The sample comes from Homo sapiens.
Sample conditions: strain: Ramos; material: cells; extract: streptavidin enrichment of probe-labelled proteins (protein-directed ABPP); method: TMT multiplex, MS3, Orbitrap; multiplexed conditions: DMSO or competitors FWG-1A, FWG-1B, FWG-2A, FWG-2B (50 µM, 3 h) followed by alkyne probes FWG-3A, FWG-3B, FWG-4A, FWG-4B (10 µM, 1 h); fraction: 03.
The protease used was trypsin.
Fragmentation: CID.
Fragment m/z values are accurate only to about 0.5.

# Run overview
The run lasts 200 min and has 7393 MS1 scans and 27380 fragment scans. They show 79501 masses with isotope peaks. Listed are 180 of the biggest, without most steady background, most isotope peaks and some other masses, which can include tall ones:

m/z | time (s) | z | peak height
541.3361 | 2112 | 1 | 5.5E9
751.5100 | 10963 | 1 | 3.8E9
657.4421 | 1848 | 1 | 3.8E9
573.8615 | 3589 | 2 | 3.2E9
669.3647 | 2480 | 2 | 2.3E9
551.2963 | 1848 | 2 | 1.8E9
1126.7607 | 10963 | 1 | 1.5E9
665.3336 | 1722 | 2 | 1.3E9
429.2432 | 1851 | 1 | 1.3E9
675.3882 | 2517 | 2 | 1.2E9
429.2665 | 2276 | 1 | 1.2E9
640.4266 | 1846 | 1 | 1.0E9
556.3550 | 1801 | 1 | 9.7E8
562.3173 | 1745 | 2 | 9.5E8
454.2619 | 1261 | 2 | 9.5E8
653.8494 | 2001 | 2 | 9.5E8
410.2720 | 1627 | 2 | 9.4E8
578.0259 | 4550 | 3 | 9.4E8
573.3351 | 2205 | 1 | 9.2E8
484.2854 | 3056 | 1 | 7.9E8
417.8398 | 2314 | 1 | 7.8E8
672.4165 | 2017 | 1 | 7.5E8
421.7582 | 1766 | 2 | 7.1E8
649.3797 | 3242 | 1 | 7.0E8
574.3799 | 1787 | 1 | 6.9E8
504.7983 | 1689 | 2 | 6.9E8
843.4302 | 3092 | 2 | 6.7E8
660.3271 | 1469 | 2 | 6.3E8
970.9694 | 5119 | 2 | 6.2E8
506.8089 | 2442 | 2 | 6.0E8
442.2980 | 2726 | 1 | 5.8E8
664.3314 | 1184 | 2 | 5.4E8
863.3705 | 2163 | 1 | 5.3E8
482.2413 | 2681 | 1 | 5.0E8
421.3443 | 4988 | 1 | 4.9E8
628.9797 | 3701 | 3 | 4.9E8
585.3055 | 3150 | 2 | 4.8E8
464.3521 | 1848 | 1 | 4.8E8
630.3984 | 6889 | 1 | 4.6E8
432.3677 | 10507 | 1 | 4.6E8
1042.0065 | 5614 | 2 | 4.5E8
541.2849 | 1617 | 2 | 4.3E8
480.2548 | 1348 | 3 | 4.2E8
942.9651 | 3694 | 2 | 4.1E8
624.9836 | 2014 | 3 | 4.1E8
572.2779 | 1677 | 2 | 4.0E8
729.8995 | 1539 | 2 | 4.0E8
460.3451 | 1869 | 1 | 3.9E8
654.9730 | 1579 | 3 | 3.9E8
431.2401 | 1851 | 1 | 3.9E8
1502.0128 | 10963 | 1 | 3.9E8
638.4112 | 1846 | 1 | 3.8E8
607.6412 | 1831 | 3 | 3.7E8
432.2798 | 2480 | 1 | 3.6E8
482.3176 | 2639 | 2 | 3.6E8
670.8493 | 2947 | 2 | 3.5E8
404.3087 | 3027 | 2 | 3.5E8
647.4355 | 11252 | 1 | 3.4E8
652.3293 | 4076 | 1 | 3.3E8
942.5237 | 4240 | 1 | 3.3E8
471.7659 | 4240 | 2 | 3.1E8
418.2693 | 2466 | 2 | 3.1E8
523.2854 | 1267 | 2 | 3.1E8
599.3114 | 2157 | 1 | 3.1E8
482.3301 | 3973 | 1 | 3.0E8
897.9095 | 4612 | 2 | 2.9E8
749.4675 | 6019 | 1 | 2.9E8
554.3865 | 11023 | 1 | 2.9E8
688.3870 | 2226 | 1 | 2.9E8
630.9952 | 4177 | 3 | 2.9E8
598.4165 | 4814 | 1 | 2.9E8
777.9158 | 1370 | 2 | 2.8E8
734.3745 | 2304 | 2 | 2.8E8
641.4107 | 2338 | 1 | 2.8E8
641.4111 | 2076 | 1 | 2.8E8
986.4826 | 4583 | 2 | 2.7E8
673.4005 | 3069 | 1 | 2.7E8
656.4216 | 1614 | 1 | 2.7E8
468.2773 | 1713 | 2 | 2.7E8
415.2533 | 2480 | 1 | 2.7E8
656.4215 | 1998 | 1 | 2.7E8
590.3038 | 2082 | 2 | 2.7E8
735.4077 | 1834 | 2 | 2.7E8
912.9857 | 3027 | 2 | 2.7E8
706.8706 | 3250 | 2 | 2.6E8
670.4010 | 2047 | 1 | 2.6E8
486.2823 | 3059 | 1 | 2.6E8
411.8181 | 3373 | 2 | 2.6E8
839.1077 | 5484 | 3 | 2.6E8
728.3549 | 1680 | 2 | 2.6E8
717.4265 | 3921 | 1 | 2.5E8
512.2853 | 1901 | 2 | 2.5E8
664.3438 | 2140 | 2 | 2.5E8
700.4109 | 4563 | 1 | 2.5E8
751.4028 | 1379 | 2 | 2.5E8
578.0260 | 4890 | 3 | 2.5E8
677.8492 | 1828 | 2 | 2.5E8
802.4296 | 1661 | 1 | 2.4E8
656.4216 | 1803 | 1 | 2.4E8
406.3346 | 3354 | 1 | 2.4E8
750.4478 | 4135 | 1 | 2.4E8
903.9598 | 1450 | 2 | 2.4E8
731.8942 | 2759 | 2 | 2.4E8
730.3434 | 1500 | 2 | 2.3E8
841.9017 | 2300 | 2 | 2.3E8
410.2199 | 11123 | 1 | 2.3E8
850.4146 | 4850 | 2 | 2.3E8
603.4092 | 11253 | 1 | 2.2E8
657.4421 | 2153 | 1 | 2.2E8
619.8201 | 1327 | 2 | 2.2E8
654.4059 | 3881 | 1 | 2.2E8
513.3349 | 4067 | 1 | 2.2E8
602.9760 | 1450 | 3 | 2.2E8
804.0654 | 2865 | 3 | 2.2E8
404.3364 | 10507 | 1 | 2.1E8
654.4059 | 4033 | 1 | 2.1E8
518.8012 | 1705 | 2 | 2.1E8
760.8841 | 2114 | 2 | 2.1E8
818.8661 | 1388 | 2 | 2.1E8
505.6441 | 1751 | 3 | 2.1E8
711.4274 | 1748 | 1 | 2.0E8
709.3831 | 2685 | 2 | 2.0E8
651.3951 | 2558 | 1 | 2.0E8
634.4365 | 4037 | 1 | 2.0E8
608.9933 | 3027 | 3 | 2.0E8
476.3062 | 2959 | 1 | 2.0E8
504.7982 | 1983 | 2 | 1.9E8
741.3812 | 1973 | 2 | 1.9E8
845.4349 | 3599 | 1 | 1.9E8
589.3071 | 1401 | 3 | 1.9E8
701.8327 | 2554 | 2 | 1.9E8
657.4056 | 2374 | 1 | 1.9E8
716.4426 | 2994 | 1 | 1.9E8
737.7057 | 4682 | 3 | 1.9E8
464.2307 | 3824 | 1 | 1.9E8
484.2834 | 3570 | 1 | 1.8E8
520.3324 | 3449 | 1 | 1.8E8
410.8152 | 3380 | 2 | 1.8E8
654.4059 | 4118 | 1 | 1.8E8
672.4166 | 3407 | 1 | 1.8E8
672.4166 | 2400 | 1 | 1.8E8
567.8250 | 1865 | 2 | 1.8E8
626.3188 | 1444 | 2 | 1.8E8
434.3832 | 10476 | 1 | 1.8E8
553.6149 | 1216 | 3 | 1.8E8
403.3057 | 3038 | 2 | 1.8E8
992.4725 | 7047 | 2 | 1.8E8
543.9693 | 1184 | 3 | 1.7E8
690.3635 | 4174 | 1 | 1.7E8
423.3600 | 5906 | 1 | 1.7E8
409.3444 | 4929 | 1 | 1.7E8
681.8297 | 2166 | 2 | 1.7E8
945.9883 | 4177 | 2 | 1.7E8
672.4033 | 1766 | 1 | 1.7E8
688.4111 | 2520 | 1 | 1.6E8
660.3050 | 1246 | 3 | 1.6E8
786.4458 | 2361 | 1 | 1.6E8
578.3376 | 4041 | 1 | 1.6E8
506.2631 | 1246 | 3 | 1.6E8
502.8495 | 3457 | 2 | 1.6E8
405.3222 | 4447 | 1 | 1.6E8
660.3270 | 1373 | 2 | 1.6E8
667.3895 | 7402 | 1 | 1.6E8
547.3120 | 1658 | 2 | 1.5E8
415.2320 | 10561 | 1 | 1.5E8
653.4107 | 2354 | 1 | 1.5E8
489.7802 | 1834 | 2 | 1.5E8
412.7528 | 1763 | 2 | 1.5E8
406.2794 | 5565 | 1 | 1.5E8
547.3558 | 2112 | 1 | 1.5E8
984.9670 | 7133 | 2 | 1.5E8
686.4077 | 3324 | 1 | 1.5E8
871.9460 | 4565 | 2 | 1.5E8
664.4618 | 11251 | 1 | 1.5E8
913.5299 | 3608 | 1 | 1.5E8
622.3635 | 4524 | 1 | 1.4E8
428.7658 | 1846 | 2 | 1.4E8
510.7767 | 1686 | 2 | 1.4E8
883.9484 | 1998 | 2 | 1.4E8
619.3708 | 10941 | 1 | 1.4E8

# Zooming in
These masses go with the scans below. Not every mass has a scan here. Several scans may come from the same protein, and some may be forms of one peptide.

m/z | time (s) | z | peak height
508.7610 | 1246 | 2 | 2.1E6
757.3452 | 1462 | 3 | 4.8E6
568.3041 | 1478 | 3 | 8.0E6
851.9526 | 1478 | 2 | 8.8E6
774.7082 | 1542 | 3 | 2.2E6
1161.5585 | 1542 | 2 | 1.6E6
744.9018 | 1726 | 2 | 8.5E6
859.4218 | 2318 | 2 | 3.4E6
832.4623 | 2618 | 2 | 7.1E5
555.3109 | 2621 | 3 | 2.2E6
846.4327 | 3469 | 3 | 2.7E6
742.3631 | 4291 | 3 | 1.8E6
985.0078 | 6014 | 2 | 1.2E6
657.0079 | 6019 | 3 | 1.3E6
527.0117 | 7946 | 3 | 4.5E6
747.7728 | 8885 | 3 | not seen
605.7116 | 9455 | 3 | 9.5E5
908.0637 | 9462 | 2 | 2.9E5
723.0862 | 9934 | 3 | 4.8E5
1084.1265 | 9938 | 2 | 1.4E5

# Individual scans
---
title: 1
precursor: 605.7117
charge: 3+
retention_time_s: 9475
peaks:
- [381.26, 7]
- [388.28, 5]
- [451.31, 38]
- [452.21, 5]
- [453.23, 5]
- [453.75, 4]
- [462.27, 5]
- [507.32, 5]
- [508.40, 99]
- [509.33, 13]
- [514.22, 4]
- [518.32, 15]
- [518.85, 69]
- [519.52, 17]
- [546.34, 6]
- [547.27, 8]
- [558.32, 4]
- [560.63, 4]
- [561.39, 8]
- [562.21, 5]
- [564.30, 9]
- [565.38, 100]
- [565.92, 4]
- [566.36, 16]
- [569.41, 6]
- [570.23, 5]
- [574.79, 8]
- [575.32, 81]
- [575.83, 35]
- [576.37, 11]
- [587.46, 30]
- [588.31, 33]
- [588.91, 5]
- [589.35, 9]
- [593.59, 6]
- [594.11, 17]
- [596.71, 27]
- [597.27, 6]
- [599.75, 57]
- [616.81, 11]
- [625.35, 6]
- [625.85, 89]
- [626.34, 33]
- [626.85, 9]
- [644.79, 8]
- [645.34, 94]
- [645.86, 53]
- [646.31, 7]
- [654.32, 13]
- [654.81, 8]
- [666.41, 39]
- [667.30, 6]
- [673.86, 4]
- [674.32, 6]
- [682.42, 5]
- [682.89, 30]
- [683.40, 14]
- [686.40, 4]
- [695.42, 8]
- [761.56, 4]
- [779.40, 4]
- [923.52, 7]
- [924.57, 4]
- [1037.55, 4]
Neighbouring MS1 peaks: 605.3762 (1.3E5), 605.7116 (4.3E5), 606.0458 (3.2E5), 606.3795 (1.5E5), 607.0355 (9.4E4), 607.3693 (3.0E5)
Peptide: [+304.2071]-LLSASFLLTGGK[+304.2071] [confident, 99%]
Ions assigned: y(1) at 451.31 | y(2) at 508.40 | y(3) at 565.38 | y(4) at 666.41 | y(5) at 779.40 | y(8)++ at 564.30 | b(6) at 923.52 | b(6)++ at 462.27 | b(7)++ at 518.85 | b(8)++ at 575.32 | b(9)++ at 625.85 | b(10)++ at 654.32 | b(11)++ at 682.89 | y(3)-H2O at 547.27 | y(5)-H2O at 761.56 | b(9)-H2O++ at 616.81 | y(1) isotope at 452.21 | y(2) isotope at 509.33 | y(4) isotope at 667.30 | b(6) isotope at 924.57

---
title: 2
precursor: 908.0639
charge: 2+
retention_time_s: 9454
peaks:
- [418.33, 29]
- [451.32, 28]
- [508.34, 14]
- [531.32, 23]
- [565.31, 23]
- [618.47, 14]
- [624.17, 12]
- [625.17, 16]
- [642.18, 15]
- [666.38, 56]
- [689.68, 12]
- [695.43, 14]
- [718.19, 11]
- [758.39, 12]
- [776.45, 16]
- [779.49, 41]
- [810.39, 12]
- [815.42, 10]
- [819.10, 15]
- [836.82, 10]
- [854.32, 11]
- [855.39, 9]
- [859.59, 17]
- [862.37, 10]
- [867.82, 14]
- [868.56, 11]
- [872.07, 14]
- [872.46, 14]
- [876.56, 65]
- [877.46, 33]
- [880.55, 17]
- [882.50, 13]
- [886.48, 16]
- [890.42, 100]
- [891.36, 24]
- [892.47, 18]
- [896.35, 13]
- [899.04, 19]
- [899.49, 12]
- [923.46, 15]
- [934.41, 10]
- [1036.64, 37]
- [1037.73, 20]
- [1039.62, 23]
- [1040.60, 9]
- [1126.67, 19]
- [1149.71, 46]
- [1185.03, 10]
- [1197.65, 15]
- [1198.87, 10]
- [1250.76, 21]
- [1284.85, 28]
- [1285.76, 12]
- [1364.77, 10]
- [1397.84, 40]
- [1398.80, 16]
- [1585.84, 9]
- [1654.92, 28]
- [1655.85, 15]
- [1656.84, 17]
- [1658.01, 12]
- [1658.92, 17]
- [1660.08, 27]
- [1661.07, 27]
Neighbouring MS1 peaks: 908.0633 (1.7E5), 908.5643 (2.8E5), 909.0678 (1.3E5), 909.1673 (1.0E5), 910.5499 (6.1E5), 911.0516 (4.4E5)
The same neutral mass as scan 1, in a different charge state and at about the same time. Shared peaks include that scan's b(6), y(1), y(2), y(3), y(4) and y(5).
Peptide: [+304.2071]-LLSASFLLTGGK[+304.2071] [confident, 99%]
Ions assigned: y(1) at 451.32 | y(2) at 508.34 | y(3) at 565.31 | y(4) at 666.38 | y(5) at 779.49 | y(7) at 1039.62 | y(8) at 1126.67 | y(9) at 1197.65 | y(10) at 1284.85 | y(11) at 1397.84 | b(1) at 418.33 | b(2) at 531.32 | b(3) at 618.47 | b(5) at 776.45 | b(6) at 923.46 | b(7) at 1036.64 | b(8) at 1149.71 | b(9) at 1250.76 | b(11) at 1364.77 | b(5)-H2O at 758.39 | precursor-H2O++ at 899.04 | b(7) isotope at 1037.73 | y(7) isotope at 1040.60 | y(10) isotope at 1285.76 | y(11) isotope at 1398.80

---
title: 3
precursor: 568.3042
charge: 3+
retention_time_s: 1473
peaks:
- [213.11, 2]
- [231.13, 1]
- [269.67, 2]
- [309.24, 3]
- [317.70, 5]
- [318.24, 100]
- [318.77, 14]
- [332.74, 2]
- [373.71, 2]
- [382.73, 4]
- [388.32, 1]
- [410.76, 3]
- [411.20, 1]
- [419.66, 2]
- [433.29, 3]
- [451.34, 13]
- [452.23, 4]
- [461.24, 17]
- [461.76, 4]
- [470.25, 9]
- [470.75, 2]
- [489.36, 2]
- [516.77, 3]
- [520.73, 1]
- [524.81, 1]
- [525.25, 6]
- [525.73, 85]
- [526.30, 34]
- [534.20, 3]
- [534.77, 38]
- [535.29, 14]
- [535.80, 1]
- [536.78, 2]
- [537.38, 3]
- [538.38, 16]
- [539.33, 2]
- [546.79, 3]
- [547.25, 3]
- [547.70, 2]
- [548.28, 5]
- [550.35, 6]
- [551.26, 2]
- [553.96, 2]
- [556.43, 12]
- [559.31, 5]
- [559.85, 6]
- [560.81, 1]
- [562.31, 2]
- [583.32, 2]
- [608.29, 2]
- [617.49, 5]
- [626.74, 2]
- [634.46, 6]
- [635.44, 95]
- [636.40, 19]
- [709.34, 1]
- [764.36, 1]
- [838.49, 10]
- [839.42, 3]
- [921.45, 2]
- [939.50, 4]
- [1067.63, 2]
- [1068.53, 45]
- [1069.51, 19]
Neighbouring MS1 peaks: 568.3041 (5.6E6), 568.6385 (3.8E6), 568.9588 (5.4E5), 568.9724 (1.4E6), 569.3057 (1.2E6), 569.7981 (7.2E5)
Peptide: [+304.2071]-TSDTETEPSK[+304.2071] [confident, 99%]
Ions assigned: y(1) at 451.34 | y(2) at 538.38 | y(3) at 635.44 | y(3)++ at 318.24 | y(4)++ at 382.73 | y(7)++ at 548.28 | b(5) at 838.49 | b(5)++ at 419.66 | b(6) at 939.50 | b(6)++ at 470.25 | b(7) at 1068.53 | b(7)++ at 534.77 | b(8)++ at 583.32 | b(9)++ at 626.74 | y(3)-H2O at 617.49 | b(5)-H2O++ at 410.76 | b(6)-H2O at 921.45 | b(6)-H2O++ at 461.24 | b(7)-H2O++ at 525.73 | y(1) isotope at 452.23 | y(3) isotope at 636.40 | b(5) isotope at 839.42 | b(7) isotope at 1069.51

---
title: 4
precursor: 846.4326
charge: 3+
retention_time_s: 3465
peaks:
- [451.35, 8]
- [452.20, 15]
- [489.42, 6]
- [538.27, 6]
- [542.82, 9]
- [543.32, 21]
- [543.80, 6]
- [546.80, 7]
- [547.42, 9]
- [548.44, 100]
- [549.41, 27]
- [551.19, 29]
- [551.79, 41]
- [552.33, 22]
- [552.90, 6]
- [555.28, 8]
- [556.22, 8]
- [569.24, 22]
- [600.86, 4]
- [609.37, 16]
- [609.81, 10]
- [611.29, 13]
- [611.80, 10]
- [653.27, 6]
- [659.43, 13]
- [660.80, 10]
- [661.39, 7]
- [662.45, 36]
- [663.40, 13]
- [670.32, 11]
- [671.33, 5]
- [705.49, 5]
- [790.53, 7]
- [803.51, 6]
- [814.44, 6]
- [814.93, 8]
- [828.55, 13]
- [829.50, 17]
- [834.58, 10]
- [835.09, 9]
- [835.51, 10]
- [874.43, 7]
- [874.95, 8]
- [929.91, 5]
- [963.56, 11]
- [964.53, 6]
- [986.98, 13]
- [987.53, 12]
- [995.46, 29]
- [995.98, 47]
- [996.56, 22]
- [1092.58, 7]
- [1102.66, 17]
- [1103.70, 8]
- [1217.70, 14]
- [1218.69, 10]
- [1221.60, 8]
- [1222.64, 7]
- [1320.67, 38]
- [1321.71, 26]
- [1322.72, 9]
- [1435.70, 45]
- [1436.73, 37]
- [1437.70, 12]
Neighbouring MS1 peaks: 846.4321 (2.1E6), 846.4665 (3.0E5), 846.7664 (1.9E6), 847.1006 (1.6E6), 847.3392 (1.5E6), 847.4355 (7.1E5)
Peptide: [+304.2071]-AISEEEEEVDPNTQNPK[+304.2071] [confident, 99%]
Ions assigned: y(1) at 451.35 | y(2) at 548.44 | y(3) at 662.45 | y(4) at 790.53 | y(7) at 1102.66 | y(7)++ at 551.79 | y(8) at 1217.70 | y(8)++ at 609.37 | b(2) at 489.42 | b(4) at 705.49 | b(5) at 834.58 | b(6) at 963.56 | b(7) at 1092.58 | b(7)++ at 546.80 | b(8) at 1221.60 | b(8)++ at 611.29 | b(9) at 1320.67 | b(9)++ at 660.80 | b(10) at 1435.70 | b(13)++ at 874.43 | b(15)++ at 995.46 | b(12)-H2O++ at 814.93 | y(2) isotope at 549.41 | y(3) isotope at 663.40 | b(6) isotope at 964.53 | y(7) isotope at 1103.70 | y(8) isotope at 1218.69 | b(8) isotope at 1222.64 | b(9) isotope at 1321.71 | b(10) isotope at 1436.73

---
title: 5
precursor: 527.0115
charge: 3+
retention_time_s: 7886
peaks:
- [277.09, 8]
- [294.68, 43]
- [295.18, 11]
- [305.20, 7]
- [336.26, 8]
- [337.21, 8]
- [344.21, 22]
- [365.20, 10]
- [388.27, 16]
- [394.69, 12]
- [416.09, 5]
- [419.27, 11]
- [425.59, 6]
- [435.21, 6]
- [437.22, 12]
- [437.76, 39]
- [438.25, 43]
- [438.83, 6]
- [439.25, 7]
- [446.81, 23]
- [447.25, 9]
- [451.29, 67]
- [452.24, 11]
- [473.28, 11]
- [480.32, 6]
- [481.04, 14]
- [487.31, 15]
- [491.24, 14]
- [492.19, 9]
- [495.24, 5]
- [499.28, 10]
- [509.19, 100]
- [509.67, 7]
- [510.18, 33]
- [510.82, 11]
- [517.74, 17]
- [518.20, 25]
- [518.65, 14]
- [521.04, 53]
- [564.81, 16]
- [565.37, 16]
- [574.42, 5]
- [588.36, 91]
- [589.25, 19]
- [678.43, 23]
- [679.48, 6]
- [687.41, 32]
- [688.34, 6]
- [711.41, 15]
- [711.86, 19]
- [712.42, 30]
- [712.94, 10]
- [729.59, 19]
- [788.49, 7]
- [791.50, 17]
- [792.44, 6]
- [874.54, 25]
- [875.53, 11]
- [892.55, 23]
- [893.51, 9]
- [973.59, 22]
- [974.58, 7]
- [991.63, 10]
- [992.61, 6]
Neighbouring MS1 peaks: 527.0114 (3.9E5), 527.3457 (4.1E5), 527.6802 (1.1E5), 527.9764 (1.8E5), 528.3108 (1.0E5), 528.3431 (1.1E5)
Peptide: [+304.2071]-LFLLTVHK[+304.2071] [confident, 99%]
Ions assigned: y(1) at 451.29 | y(2) at 588.36 | y(2)++ at 294.68 | y(3) at 687.41 | y(3)++ at 344.21 | y(4) at 788.49 | y(4)++ at 394.69 | b(2) at 565.37 | b(3) at 678.43 | b(4) at 791.50 | b(5) at 892.55 | b(5)++ at 446.81 | b(6) at 991.63 | b(7)++ at 564.81 | b(5)-H2O at 874.54 | b(5)-H2O++ at 437.76 | b(6)-H2O at 973.59 | b(6)-H2O++ at 487.31 | precursor-H2O+++ at 521.04 | y(1) isotope at 452.24 | y(2) isotope at 589.25 | b(3) isotope at 679.48 | y(3) isotope at 688.34 | b(4) isotope at 792.44 | b(5)-H2O isotope at 875.53 | b(5) isotope at 893.51 | b(6)-H2O isotope at 974.58 | b(6) isotope at 992.61

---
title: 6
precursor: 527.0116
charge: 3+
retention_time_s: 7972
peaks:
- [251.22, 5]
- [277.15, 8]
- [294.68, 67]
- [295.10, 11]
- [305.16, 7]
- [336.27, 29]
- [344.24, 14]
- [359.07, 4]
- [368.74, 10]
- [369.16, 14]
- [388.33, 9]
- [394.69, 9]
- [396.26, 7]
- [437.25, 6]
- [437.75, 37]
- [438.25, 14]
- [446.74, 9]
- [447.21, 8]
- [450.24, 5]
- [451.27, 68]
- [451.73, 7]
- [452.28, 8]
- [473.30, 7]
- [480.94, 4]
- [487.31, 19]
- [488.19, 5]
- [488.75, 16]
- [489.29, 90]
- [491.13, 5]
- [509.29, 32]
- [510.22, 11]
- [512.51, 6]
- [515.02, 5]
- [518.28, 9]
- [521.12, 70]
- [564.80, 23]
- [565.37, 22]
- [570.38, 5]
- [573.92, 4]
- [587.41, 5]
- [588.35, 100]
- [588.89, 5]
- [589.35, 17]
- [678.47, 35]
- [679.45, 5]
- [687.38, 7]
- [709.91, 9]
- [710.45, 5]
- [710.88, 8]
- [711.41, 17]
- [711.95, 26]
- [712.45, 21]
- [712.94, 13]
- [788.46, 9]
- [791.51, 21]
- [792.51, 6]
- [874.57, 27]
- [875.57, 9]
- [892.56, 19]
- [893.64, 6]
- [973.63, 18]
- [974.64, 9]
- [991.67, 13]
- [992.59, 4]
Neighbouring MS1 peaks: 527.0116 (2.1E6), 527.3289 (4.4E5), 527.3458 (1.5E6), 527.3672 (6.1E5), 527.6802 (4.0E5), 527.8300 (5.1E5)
The same precursor as scan 5. Shared peaks include that scan's b(7)++, y(1), y(2), y(2)++, y(3), y(3)++, y(4) and y(4)++.
Peptide: [+304.2071]-LFLLTVHK[+304.2071] [confident, 99%]
Ions assigned: y(1) at 451.27 | y(2) at 588.35 | y(2)++ at 294.68 | y(3) at 687.38 | y(3)++ at 344.24 | y(4) at 788.46 | y(4)++ at 394.69 | b(2) at 565.37 | b(3) at 678.47 | b(4) at 791.51 | b(4)++ at 396.26 | b(5) at 892.56 | b(5)++ at 446.74 | b(6) at 991.67 | b(7)++ at 564.80 | y(2)-H2O at 570.38 | b(5)-H2O at 874.57 | b(5)-H2O++ at 437.75 | b(6)-H2O at 973.63 | b(6)-H2O++ at 487.31 | precursor-H2O+++ at 521.12 | b(3) isotope at 679.45 | b(4) isotope at 792.51 | b(5)-H2O isotope at 875.57 | b(5) isotope at 893.64 | b(6)-H2O isotope at 974.64 | b(6) isotope at 992.59

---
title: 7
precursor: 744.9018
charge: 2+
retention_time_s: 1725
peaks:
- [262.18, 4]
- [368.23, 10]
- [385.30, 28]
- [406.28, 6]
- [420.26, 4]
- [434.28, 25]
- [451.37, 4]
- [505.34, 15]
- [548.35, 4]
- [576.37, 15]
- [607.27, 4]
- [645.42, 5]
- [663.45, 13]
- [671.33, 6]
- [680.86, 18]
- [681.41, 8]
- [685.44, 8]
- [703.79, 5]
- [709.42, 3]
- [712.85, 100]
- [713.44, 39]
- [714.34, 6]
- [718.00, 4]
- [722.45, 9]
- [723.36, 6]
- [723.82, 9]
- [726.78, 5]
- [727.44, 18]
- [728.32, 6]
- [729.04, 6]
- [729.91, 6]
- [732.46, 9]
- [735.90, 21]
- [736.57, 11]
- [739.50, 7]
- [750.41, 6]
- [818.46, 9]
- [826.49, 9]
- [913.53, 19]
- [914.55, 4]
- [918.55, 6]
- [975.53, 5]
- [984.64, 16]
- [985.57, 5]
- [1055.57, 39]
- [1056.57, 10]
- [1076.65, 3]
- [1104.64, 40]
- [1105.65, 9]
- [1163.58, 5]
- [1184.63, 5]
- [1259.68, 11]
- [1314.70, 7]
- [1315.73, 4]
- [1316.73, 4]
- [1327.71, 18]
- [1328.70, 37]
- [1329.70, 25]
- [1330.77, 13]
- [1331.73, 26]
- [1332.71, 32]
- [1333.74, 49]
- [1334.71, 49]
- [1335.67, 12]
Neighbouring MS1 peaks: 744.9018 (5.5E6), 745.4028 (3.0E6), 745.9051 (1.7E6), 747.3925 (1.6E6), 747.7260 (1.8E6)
Peptide: [+304.2071]-EAASSPAGEPLR [confident, 99%]
Ions assigned: y(3) at 385.30 | y(7) at 739.50 | y(8) at 826.49 | y(9) at 913.53 | y(10) at 984.64 | y(11) at 1055.57 | b(1) at 434.28 | b(2) at 505.34 | b(3) at 576.37 | b(4) at 663.45 | b(5) at 750.41 | b(7) at 918.55 | b(8) at 975.53 | b(9) at 1104.64 | b(11) at 1314.70 | y(3)-NH3 at 368.23 | b(4)-H2O at 645.42 | b(5)-H2O at 732.46 | b(10)-NH3 at 1184.63 | a(1) at 406.28 | a(3) at 548.35 | a(9) at 1076.65 | a(5) or y(7)-NH3 at 722.45 | precursor-H2O++ at 735.90 | y(9) isotope at 914.55 | y(10) isotope at 985.57 | y(11) isotope at 1056.57 | b(9) isotope at 1105.65 | b(11) isotope at 1315.73

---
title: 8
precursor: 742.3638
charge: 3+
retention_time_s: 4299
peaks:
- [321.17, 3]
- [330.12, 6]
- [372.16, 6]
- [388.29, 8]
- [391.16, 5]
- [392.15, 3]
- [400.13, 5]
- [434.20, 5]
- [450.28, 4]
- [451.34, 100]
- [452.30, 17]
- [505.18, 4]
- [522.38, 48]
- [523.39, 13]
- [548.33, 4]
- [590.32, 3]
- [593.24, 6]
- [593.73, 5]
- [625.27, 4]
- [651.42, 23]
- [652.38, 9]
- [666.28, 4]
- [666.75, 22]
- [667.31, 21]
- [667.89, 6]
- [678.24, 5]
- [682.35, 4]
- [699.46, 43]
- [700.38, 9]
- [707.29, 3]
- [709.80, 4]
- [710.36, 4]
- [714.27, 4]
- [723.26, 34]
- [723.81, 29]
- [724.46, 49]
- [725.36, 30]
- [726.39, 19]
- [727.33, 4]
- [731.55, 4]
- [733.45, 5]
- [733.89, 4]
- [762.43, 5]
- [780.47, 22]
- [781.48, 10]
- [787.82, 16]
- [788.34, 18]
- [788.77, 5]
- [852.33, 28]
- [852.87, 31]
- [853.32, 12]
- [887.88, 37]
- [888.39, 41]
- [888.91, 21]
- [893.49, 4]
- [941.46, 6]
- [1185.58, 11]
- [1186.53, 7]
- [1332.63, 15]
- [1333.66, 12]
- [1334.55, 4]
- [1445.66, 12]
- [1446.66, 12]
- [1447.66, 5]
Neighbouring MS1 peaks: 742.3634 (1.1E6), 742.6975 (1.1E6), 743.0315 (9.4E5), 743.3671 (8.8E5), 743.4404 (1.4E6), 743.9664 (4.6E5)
Peptide: [+304.2071]-EGSM[+15.9949]SEDEFIEEAK[+304.2071] [confident, 99%]
Ions assigned: y(1) at 451.34 | y(2) at 522.38 | y(3) at 651.42 | y(4) at 780.47 | y(5) at 893.49 | b(1) at 434.20 | b(6) at 941.46 | b(8) at 1185.58 | b(8)++ at 593.24 | b(9) at 1332.63 | b(9)++ at 666.75 | b(10) at 1445.66 | b(10)++ at 723.26 | b(11)++ at 788.34 | b(12)++ at 852.33 | b(13)++ at 887.88 | y(4)-H2O at 762.43 | y(1) isotope at 452.30 | y(2) isotope at 523.39 | y(3) isotope at 652.38 | y(4) isotope at 781.48 | b(8) isotope at 1186.53 | b(9) isotope at 1333.66 | b(10) isotope at 1446.66

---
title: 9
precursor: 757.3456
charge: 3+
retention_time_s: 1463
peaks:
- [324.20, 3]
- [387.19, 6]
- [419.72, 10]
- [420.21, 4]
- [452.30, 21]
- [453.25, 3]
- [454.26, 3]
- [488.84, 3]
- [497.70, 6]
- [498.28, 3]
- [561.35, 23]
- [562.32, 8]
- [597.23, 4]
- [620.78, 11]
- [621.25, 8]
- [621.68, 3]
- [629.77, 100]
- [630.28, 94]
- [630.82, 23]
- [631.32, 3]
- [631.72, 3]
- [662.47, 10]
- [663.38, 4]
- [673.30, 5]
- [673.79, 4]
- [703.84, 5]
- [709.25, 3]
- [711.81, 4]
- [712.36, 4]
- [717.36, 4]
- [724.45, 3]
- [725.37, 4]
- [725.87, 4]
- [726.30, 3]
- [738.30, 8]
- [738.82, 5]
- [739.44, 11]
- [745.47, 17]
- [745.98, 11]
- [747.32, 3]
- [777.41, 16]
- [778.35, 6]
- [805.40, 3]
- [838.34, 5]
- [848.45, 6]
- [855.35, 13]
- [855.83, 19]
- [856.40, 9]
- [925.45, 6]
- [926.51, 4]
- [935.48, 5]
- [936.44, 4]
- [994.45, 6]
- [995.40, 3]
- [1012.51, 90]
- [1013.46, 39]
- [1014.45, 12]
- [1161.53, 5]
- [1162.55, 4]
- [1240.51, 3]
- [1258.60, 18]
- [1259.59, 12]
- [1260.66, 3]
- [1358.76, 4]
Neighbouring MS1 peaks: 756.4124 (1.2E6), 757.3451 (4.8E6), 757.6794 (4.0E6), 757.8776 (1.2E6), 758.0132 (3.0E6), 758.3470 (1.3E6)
Peptide: [+304.2071]-M[+15.9949]PC[+57.0215]ESSPPESADTPTSTR [confident, 99%]
Ions assigned: y(5) at 561.35 | y(6) at 662.47 | y(7) at 777.41 | y(8) at 848.45 | y(9) at 935.48 | y(11) at 1161.53 | y(12) at 1258.60 | y(12)++ at 629.77 | y(13)++ at 673.30 | b(1) at 452.30 | b(3) at 709.25 | b(4) at 838.34 | b(4)++ at 419.72 | b(5) at 925.45 | b(6) at 1012.51 | b(10)++ at 711.81 | b(11)++ at 747.32 | b(13)++ at 855.83 | y(12)-H2O++ at 620.78 | b(6)-H2O at 994.45 | b(1) isotope at 453.25 | y(5) isotope at 562.32 | y(6) isotope at 663.38 | y(7) isotope at 778.35 | b(5) isotope at 926.51 | y(9) isotope at 936.44 | b(6)-H2O isotope at 995.40 | b(6) isotope at 1013.46 | y(11) isotope at 1162.55 | y(12) isotope at 1259.59

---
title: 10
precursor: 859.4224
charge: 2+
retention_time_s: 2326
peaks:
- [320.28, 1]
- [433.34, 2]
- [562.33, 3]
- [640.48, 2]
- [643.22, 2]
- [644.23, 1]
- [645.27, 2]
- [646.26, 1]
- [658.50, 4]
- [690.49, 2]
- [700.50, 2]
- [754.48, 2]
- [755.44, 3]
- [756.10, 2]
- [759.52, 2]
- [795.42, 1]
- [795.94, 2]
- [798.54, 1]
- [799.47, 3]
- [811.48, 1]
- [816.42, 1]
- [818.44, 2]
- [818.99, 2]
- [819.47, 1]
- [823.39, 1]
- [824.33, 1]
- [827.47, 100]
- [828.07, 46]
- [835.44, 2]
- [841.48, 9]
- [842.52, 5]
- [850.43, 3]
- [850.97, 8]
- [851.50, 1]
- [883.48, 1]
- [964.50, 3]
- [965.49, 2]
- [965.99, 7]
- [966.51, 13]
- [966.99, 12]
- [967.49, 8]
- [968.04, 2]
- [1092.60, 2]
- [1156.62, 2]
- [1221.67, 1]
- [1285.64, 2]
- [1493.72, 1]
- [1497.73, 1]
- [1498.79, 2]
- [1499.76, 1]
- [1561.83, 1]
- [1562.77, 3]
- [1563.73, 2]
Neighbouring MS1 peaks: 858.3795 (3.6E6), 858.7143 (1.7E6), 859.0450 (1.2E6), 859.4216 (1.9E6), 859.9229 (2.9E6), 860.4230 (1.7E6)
Peptide: [+304.2071]-QEGSEEGM[+15.9949]YVLR [fairly confident, 90%]
Ions assigned: b(2) at 562.33 | b(5) at 835.44 | b(6) at 964.50 | precursor-H2O++ at 850.43 | b(6) isotope at 965.49

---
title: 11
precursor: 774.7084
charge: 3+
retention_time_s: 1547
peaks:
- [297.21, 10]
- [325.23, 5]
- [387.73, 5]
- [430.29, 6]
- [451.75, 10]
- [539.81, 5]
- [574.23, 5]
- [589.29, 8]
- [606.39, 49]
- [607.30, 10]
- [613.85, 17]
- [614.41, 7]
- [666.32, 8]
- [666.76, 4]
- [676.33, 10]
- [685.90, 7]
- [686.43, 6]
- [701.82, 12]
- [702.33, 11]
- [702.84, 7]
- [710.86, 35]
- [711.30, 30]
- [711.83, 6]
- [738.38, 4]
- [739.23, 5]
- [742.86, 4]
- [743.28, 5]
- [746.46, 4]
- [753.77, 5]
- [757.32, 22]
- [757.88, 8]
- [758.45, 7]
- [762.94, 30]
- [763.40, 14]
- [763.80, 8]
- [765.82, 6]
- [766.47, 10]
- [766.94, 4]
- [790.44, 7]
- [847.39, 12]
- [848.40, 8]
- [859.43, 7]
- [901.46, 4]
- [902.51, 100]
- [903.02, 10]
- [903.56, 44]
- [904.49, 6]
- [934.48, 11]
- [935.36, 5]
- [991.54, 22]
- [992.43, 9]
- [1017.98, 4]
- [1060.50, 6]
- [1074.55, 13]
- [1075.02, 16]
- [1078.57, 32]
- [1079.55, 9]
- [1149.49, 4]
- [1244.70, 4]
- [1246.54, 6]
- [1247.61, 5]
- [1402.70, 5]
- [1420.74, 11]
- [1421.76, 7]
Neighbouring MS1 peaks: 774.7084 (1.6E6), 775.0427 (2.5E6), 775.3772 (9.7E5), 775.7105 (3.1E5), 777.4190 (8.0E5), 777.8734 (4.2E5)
Peptide: [+304.2071]-TAEPAQPSSASGSGNSDDAIR [confident, 99%]
Ions assigned: y(5) at 589.29 | y(6) at 676.33 | y(7) at 790.44 | y(8) at 847.39 | y(9) at 934.48 | y(10) at 991.54 | y(11) at 1078.57 | y(11)++ at 539.81 | y(12) at 1149.49 | y(15) at 1420.74 | y(15)++ at 710.86 | b(3) at 606.39 | b(6) at 902.51 | b(6)++ at 451.75 | b(10) at 1244.70 | b(11)++ at 666.32 | b(13)++ at 738.38 | b(19)++ at 1017.98 | b(20)++ at 1074.55 | y(11)-H2O at 1060.50 | y(15)-H2O at 1402.70 | y(15)-H2O++ at 701.82 | b(10)-H2O++ at 613.85 | b(12)-H2O++ at 685.90 | b(14)-H2O++ at 757.88 | a(5) at 746.46 | b(3) isotope at 607.30 | y(8) isotope at 848.40 | y(9) isotope at 935.36 | y(10) isotope at 992.43 | y(11) isotope at 1079.55 | y(15) isotope at 1421.76

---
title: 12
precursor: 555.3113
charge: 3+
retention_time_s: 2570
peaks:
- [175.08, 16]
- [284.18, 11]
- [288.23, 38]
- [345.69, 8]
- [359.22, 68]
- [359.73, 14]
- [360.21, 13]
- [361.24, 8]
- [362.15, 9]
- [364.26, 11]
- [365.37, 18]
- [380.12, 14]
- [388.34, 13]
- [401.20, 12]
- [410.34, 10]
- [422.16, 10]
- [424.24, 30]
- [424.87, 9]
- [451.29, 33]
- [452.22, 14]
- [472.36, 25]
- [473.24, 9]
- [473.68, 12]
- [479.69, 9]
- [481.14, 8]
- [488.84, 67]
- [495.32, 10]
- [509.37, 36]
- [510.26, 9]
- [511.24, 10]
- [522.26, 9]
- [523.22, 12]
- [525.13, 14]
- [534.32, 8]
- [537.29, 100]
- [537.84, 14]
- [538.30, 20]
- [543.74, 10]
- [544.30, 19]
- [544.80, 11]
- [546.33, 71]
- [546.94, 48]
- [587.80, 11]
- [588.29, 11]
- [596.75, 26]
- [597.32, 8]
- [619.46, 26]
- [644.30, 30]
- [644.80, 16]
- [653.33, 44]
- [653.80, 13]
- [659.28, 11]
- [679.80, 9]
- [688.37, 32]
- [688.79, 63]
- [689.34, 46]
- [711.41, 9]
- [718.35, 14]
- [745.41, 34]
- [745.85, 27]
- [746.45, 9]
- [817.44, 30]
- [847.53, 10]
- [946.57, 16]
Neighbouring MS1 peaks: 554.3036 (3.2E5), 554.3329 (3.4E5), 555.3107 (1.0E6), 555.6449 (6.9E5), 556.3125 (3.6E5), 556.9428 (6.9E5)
Peptide: K[+304.2071]ADVEEESLALR [fairly confident, 90%]
Ions assigned: y(1) at 175.08 | y(2) at 288.23 | y(3) at 359.22 | y(4) at 472.36 | y(6) at 688.37 | y(7) at 817.44 | y(8) at 946.57 | y(8)++ at 473.68 | y(9)++ at 523.22 | b(3) at 619.46 | b(4) at 718.35 | b(4)++ at 359.73 | b(5) at 847.53 | b(5)++ at 424.24 | b(6)++ at 488.84 | b(8)++ at 596.75 | b(9)++ at 653.33 | b(10)++ at 688.79 | b(11)++ at 745.41 | y(4) isotope at 473.24

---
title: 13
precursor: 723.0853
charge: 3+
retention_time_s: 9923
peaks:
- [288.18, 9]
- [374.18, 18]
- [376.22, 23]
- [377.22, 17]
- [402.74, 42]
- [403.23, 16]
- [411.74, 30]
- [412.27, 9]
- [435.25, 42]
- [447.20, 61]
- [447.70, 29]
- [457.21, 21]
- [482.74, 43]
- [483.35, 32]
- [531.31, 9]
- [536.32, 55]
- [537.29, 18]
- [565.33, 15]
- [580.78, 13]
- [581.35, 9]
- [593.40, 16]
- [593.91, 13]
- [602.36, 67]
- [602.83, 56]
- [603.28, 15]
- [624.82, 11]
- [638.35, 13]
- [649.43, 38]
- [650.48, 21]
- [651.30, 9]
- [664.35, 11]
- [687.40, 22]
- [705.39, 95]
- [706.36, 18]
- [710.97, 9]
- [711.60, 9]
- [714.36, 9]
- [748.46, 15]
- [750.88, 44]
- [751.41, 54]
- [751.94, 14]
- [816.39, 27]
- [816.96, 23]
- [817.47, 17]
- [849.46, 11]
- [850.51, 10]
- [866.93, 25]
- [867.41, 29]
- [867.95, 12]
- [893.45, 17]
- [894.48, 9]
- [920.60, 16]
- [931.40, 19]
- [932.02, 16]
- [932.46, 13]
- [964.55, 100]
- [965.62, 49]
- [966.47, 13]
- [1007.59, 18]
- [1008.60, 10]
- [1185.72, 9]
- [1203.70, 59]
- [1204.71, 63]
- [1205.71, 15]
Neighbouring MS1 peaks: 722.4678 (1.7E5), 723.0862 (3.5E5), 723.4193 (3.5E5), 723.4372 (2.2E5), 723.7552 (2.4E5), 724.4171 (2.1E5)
Peptide: [+304.2071]-LM[+15.9949]VTGAAPVSATVLTFLR [confident, 99%]
Ions assigned: y(2) at 288.18 | y(3) at 435.25 | y(4) at 536.32 | y(5) at 649.43 | y(6) at 748.46 | y(7) at 849.46 | y(8) at 920.60 | y(9) at 1007.59 | y(11) at 1203.70 | y(11)++ at 602.36 | y(12)++ at 638.35 | b(2) at 565.33 | b(6) at 893.45 | b(7) at 964.55 | b(9)++ at 580.78 | b(10)++ at 624.82 | b(14)++ at 816.39 | y(11)-H2O at 1185.72 | b(13)-H2O++ at 750.88 | b(3) or y(13)-H2O++ at 664.35 | y(4) isotope at 537.29 | y(5) isotope at 650.48 | b(6) isotope at 894.48 | b(7) isotope at 965.62 | y(9) isotope at 1008.60

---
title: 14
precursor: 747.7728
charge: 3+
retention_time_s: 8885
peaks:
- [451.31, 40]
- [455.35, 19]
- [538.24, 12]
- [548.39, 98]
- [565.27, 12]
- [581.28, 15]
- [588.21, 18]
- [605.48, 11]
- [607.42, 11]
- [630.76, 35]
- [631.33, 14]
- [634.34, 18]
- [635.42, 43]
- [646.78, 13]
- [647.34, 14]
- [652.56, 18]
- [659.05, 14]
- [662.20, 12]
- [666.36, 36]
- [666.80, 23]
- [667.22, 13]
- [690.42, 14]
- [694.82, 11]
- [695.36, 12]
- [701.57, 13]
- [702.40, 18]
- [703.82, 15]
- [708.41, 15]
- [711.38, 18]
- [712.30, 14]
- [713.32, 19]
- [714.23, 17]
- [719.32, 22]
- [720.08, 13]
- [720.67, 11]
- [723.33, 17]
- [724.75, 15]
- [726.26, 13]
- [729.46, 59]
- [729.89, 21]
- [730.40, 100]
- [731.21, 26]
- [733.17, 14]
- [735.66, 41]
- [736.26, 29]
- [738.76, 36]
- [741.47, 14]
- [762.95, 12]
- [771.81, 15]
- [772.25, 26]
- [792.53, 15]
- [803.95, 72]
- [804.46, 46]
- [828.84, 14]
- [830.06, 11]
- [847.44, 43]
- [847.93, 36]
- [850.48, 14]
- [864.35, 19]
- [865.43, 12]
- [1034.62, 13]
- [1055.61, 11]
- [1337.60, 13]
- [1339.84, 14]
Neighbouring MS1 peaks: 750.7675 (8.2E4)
Peptide: [+304.2071]-INNFSLSIVSNLSPK[+304.2071] [fairly confident, 90%]
Ions assigned: y(1) at 451.31 | y(2) at 548.39 | y(3) at 635.42 | y(8)++ at 581.28 | b(10)++ at 690.42 | b(12)++ at 803.95 | b(13)++ at 847.44 | b(11)-H2O++ at 738.76

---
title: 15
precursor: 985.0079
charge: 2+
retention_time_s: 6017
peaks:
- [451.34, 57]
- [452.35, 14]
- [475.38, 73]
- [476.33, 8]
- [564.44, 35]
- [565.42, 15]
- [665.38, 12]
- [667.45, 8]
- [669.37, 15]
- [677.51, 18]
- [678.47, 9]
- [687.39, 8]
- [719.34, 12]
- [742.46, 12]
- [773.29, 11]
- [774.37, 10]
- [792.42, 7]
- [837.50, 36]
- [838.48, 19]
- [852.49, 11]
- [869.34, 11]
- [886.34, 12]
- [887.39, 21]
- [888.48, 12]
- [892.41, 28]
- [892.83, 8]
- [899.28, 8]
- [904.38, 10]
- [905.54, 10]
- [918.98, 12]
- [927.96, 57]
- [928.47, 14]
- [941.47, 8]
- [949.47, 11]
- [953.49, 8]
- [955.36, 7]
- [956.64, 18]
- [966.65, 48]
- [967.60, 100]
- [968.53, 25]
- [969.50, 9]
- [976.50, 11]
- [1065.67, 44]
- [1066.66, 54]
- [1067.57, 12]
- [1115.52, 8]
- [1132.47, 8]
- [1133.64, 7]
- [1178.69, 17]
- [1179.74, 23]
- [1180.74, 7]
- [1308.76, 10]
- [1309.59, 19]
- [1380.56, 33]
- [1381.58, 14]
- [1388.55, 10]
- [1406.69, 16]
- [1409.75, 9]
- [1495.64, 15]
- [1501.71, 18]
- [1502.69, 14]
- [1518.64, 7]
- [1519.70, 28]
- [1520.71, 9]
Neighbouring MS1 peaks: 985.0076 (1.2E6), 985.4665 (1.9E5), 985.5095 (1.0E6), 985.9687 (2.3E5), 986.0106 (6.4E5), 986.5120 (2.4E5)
Peptide: SEETNTEIVEC[+57.0215]ILK[+304.2071] [confident, 99%]
Ions assigned: y(1) at 451.34 | y(2) at 564.44 | y(3) at 677.51 | y(4) at 837.50 | y(5) at 966.65 | y(6) at 1065.67 | y(7) at 1178.69 | y(13)++ at 941.47 | b(8) at 904.38 | b(10) at 1132.47 | b(13) at 1518.64 | b(7)-H2O at 773.29 | b(8)-H2O at 886.34 | b(8)-NH3 at 887.39 | b(10)-NH3 at 1115.52 | b(12)-NH3 at 1388.55 | b(13)-NH3 at 1501.71 | y(1) isotope at 452.35 | y(2) isotope at 565.42 | y(3) isotope at 678.47 | y(4) isotope at 838.48 | b(8)-NH3 isotope at 888.48 | b(10) isotope at 1133.64 | b(13)-NH3 isotope at 1502.69

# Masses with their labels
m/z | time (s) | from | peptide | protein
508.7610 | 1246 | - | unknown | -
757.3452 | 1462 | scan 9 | [+304.2071]-M[+15.9949]PC[+57.0215]ESSPPESADTPTSTR | MKI67
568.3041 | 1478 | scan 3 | [+304.2071]-TSDTETEPSK[+304.2071] | MKI67
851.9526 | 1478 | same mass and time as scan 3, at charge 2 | [+304.2071]-TSDTETEPSK[+304.2071] | MKI67
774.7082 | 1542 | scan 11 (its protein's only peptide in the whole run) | [+304.2071]-TAEPAQPSSASGSGNSDDAIR | CUX1 (rests on one peptide)
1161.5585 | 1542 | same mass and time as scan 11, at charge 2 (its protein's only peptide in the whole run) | [+304.2071]-TAEPAQPSSASGSGNSDDAIR | CUX1 (rests on one peptide)
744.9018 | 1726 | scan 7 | [+304.2071]-EAASSPAGEPLR | SIRT1
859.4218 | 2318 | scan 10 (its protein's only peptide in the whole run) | [+304.2071]-QEGSEEGM[+15.9949]YVLR | JAK1 (rests on one peptide)
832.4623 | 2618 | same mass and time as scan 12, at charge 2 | K[+304.2071]ADVEEESLALR | MKI67
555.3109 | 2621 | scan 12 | K[+304.2071]ADVEEESLALR | MKI67
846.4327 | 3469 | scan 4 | [+304.2071]-AISEEEEEVDPNTQNPK[+304.2071] | HTT
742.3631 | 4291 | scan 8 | [+304.2071]-EGSM[+15.9949]SEDEFIEEAK[+304.2071] | BTK
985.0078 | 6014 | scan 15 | SEETNTEIVEC[+57.0215]ILK[+304.2071] | MKI67
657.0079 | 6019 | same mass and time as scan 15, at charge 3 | SEETNTEIVEC[+57.0215]ILK[+304.2071] | MKI67
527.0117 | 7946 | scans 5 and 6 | [+304.2071]-LFLLTVHK[+304.2071] | BTK
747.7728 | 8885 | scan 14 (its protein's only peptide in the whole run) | [+304.2071]-INNFSLSIVSNLSPK[+304.2071] | FASTKD3 (rests on one peptide)
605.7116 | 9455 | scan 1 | [+304.2071]-LLSASFLLTGGK[+304.2071] | HTT
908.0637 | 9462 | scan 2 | [+304.2071]-LLSASFLLTGGK[+304.2071] | HTT
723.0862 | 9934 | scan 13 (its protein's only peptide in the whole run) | [+304.2071]-LM[+15.9949]VTGAAPVSATVLTFLR | ACSL1 (rests on one peptide)
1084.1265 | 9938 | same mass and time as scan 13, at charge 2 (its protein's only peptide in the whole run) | [+304.2071]-LM[+15.9949]VTGAAPVSATVLTFLR | ACSL1 (rests on one peptide)

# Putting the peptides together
- Scans 1, 2 and 4: 2 peptides of Huntingtin (HTT, P42858). These scans cover residues 687-698 and 2338-2354 of its 3142 residues.
- Scans 3, 9, 12 and 15: 4 peptides of Proliferation marker protein Ki-67 (MKI67, P46013). These scans cover residues 858-867, 893-906, 1371-1388 and 2245-2256 of its 3256 residues.
- Scans 5, 6 and 8: 2 peptides of Tyrosine-protein kinase BTK (BTK, Q06187). These scans cover residues 29-36 and 434-447 of its 659 residues.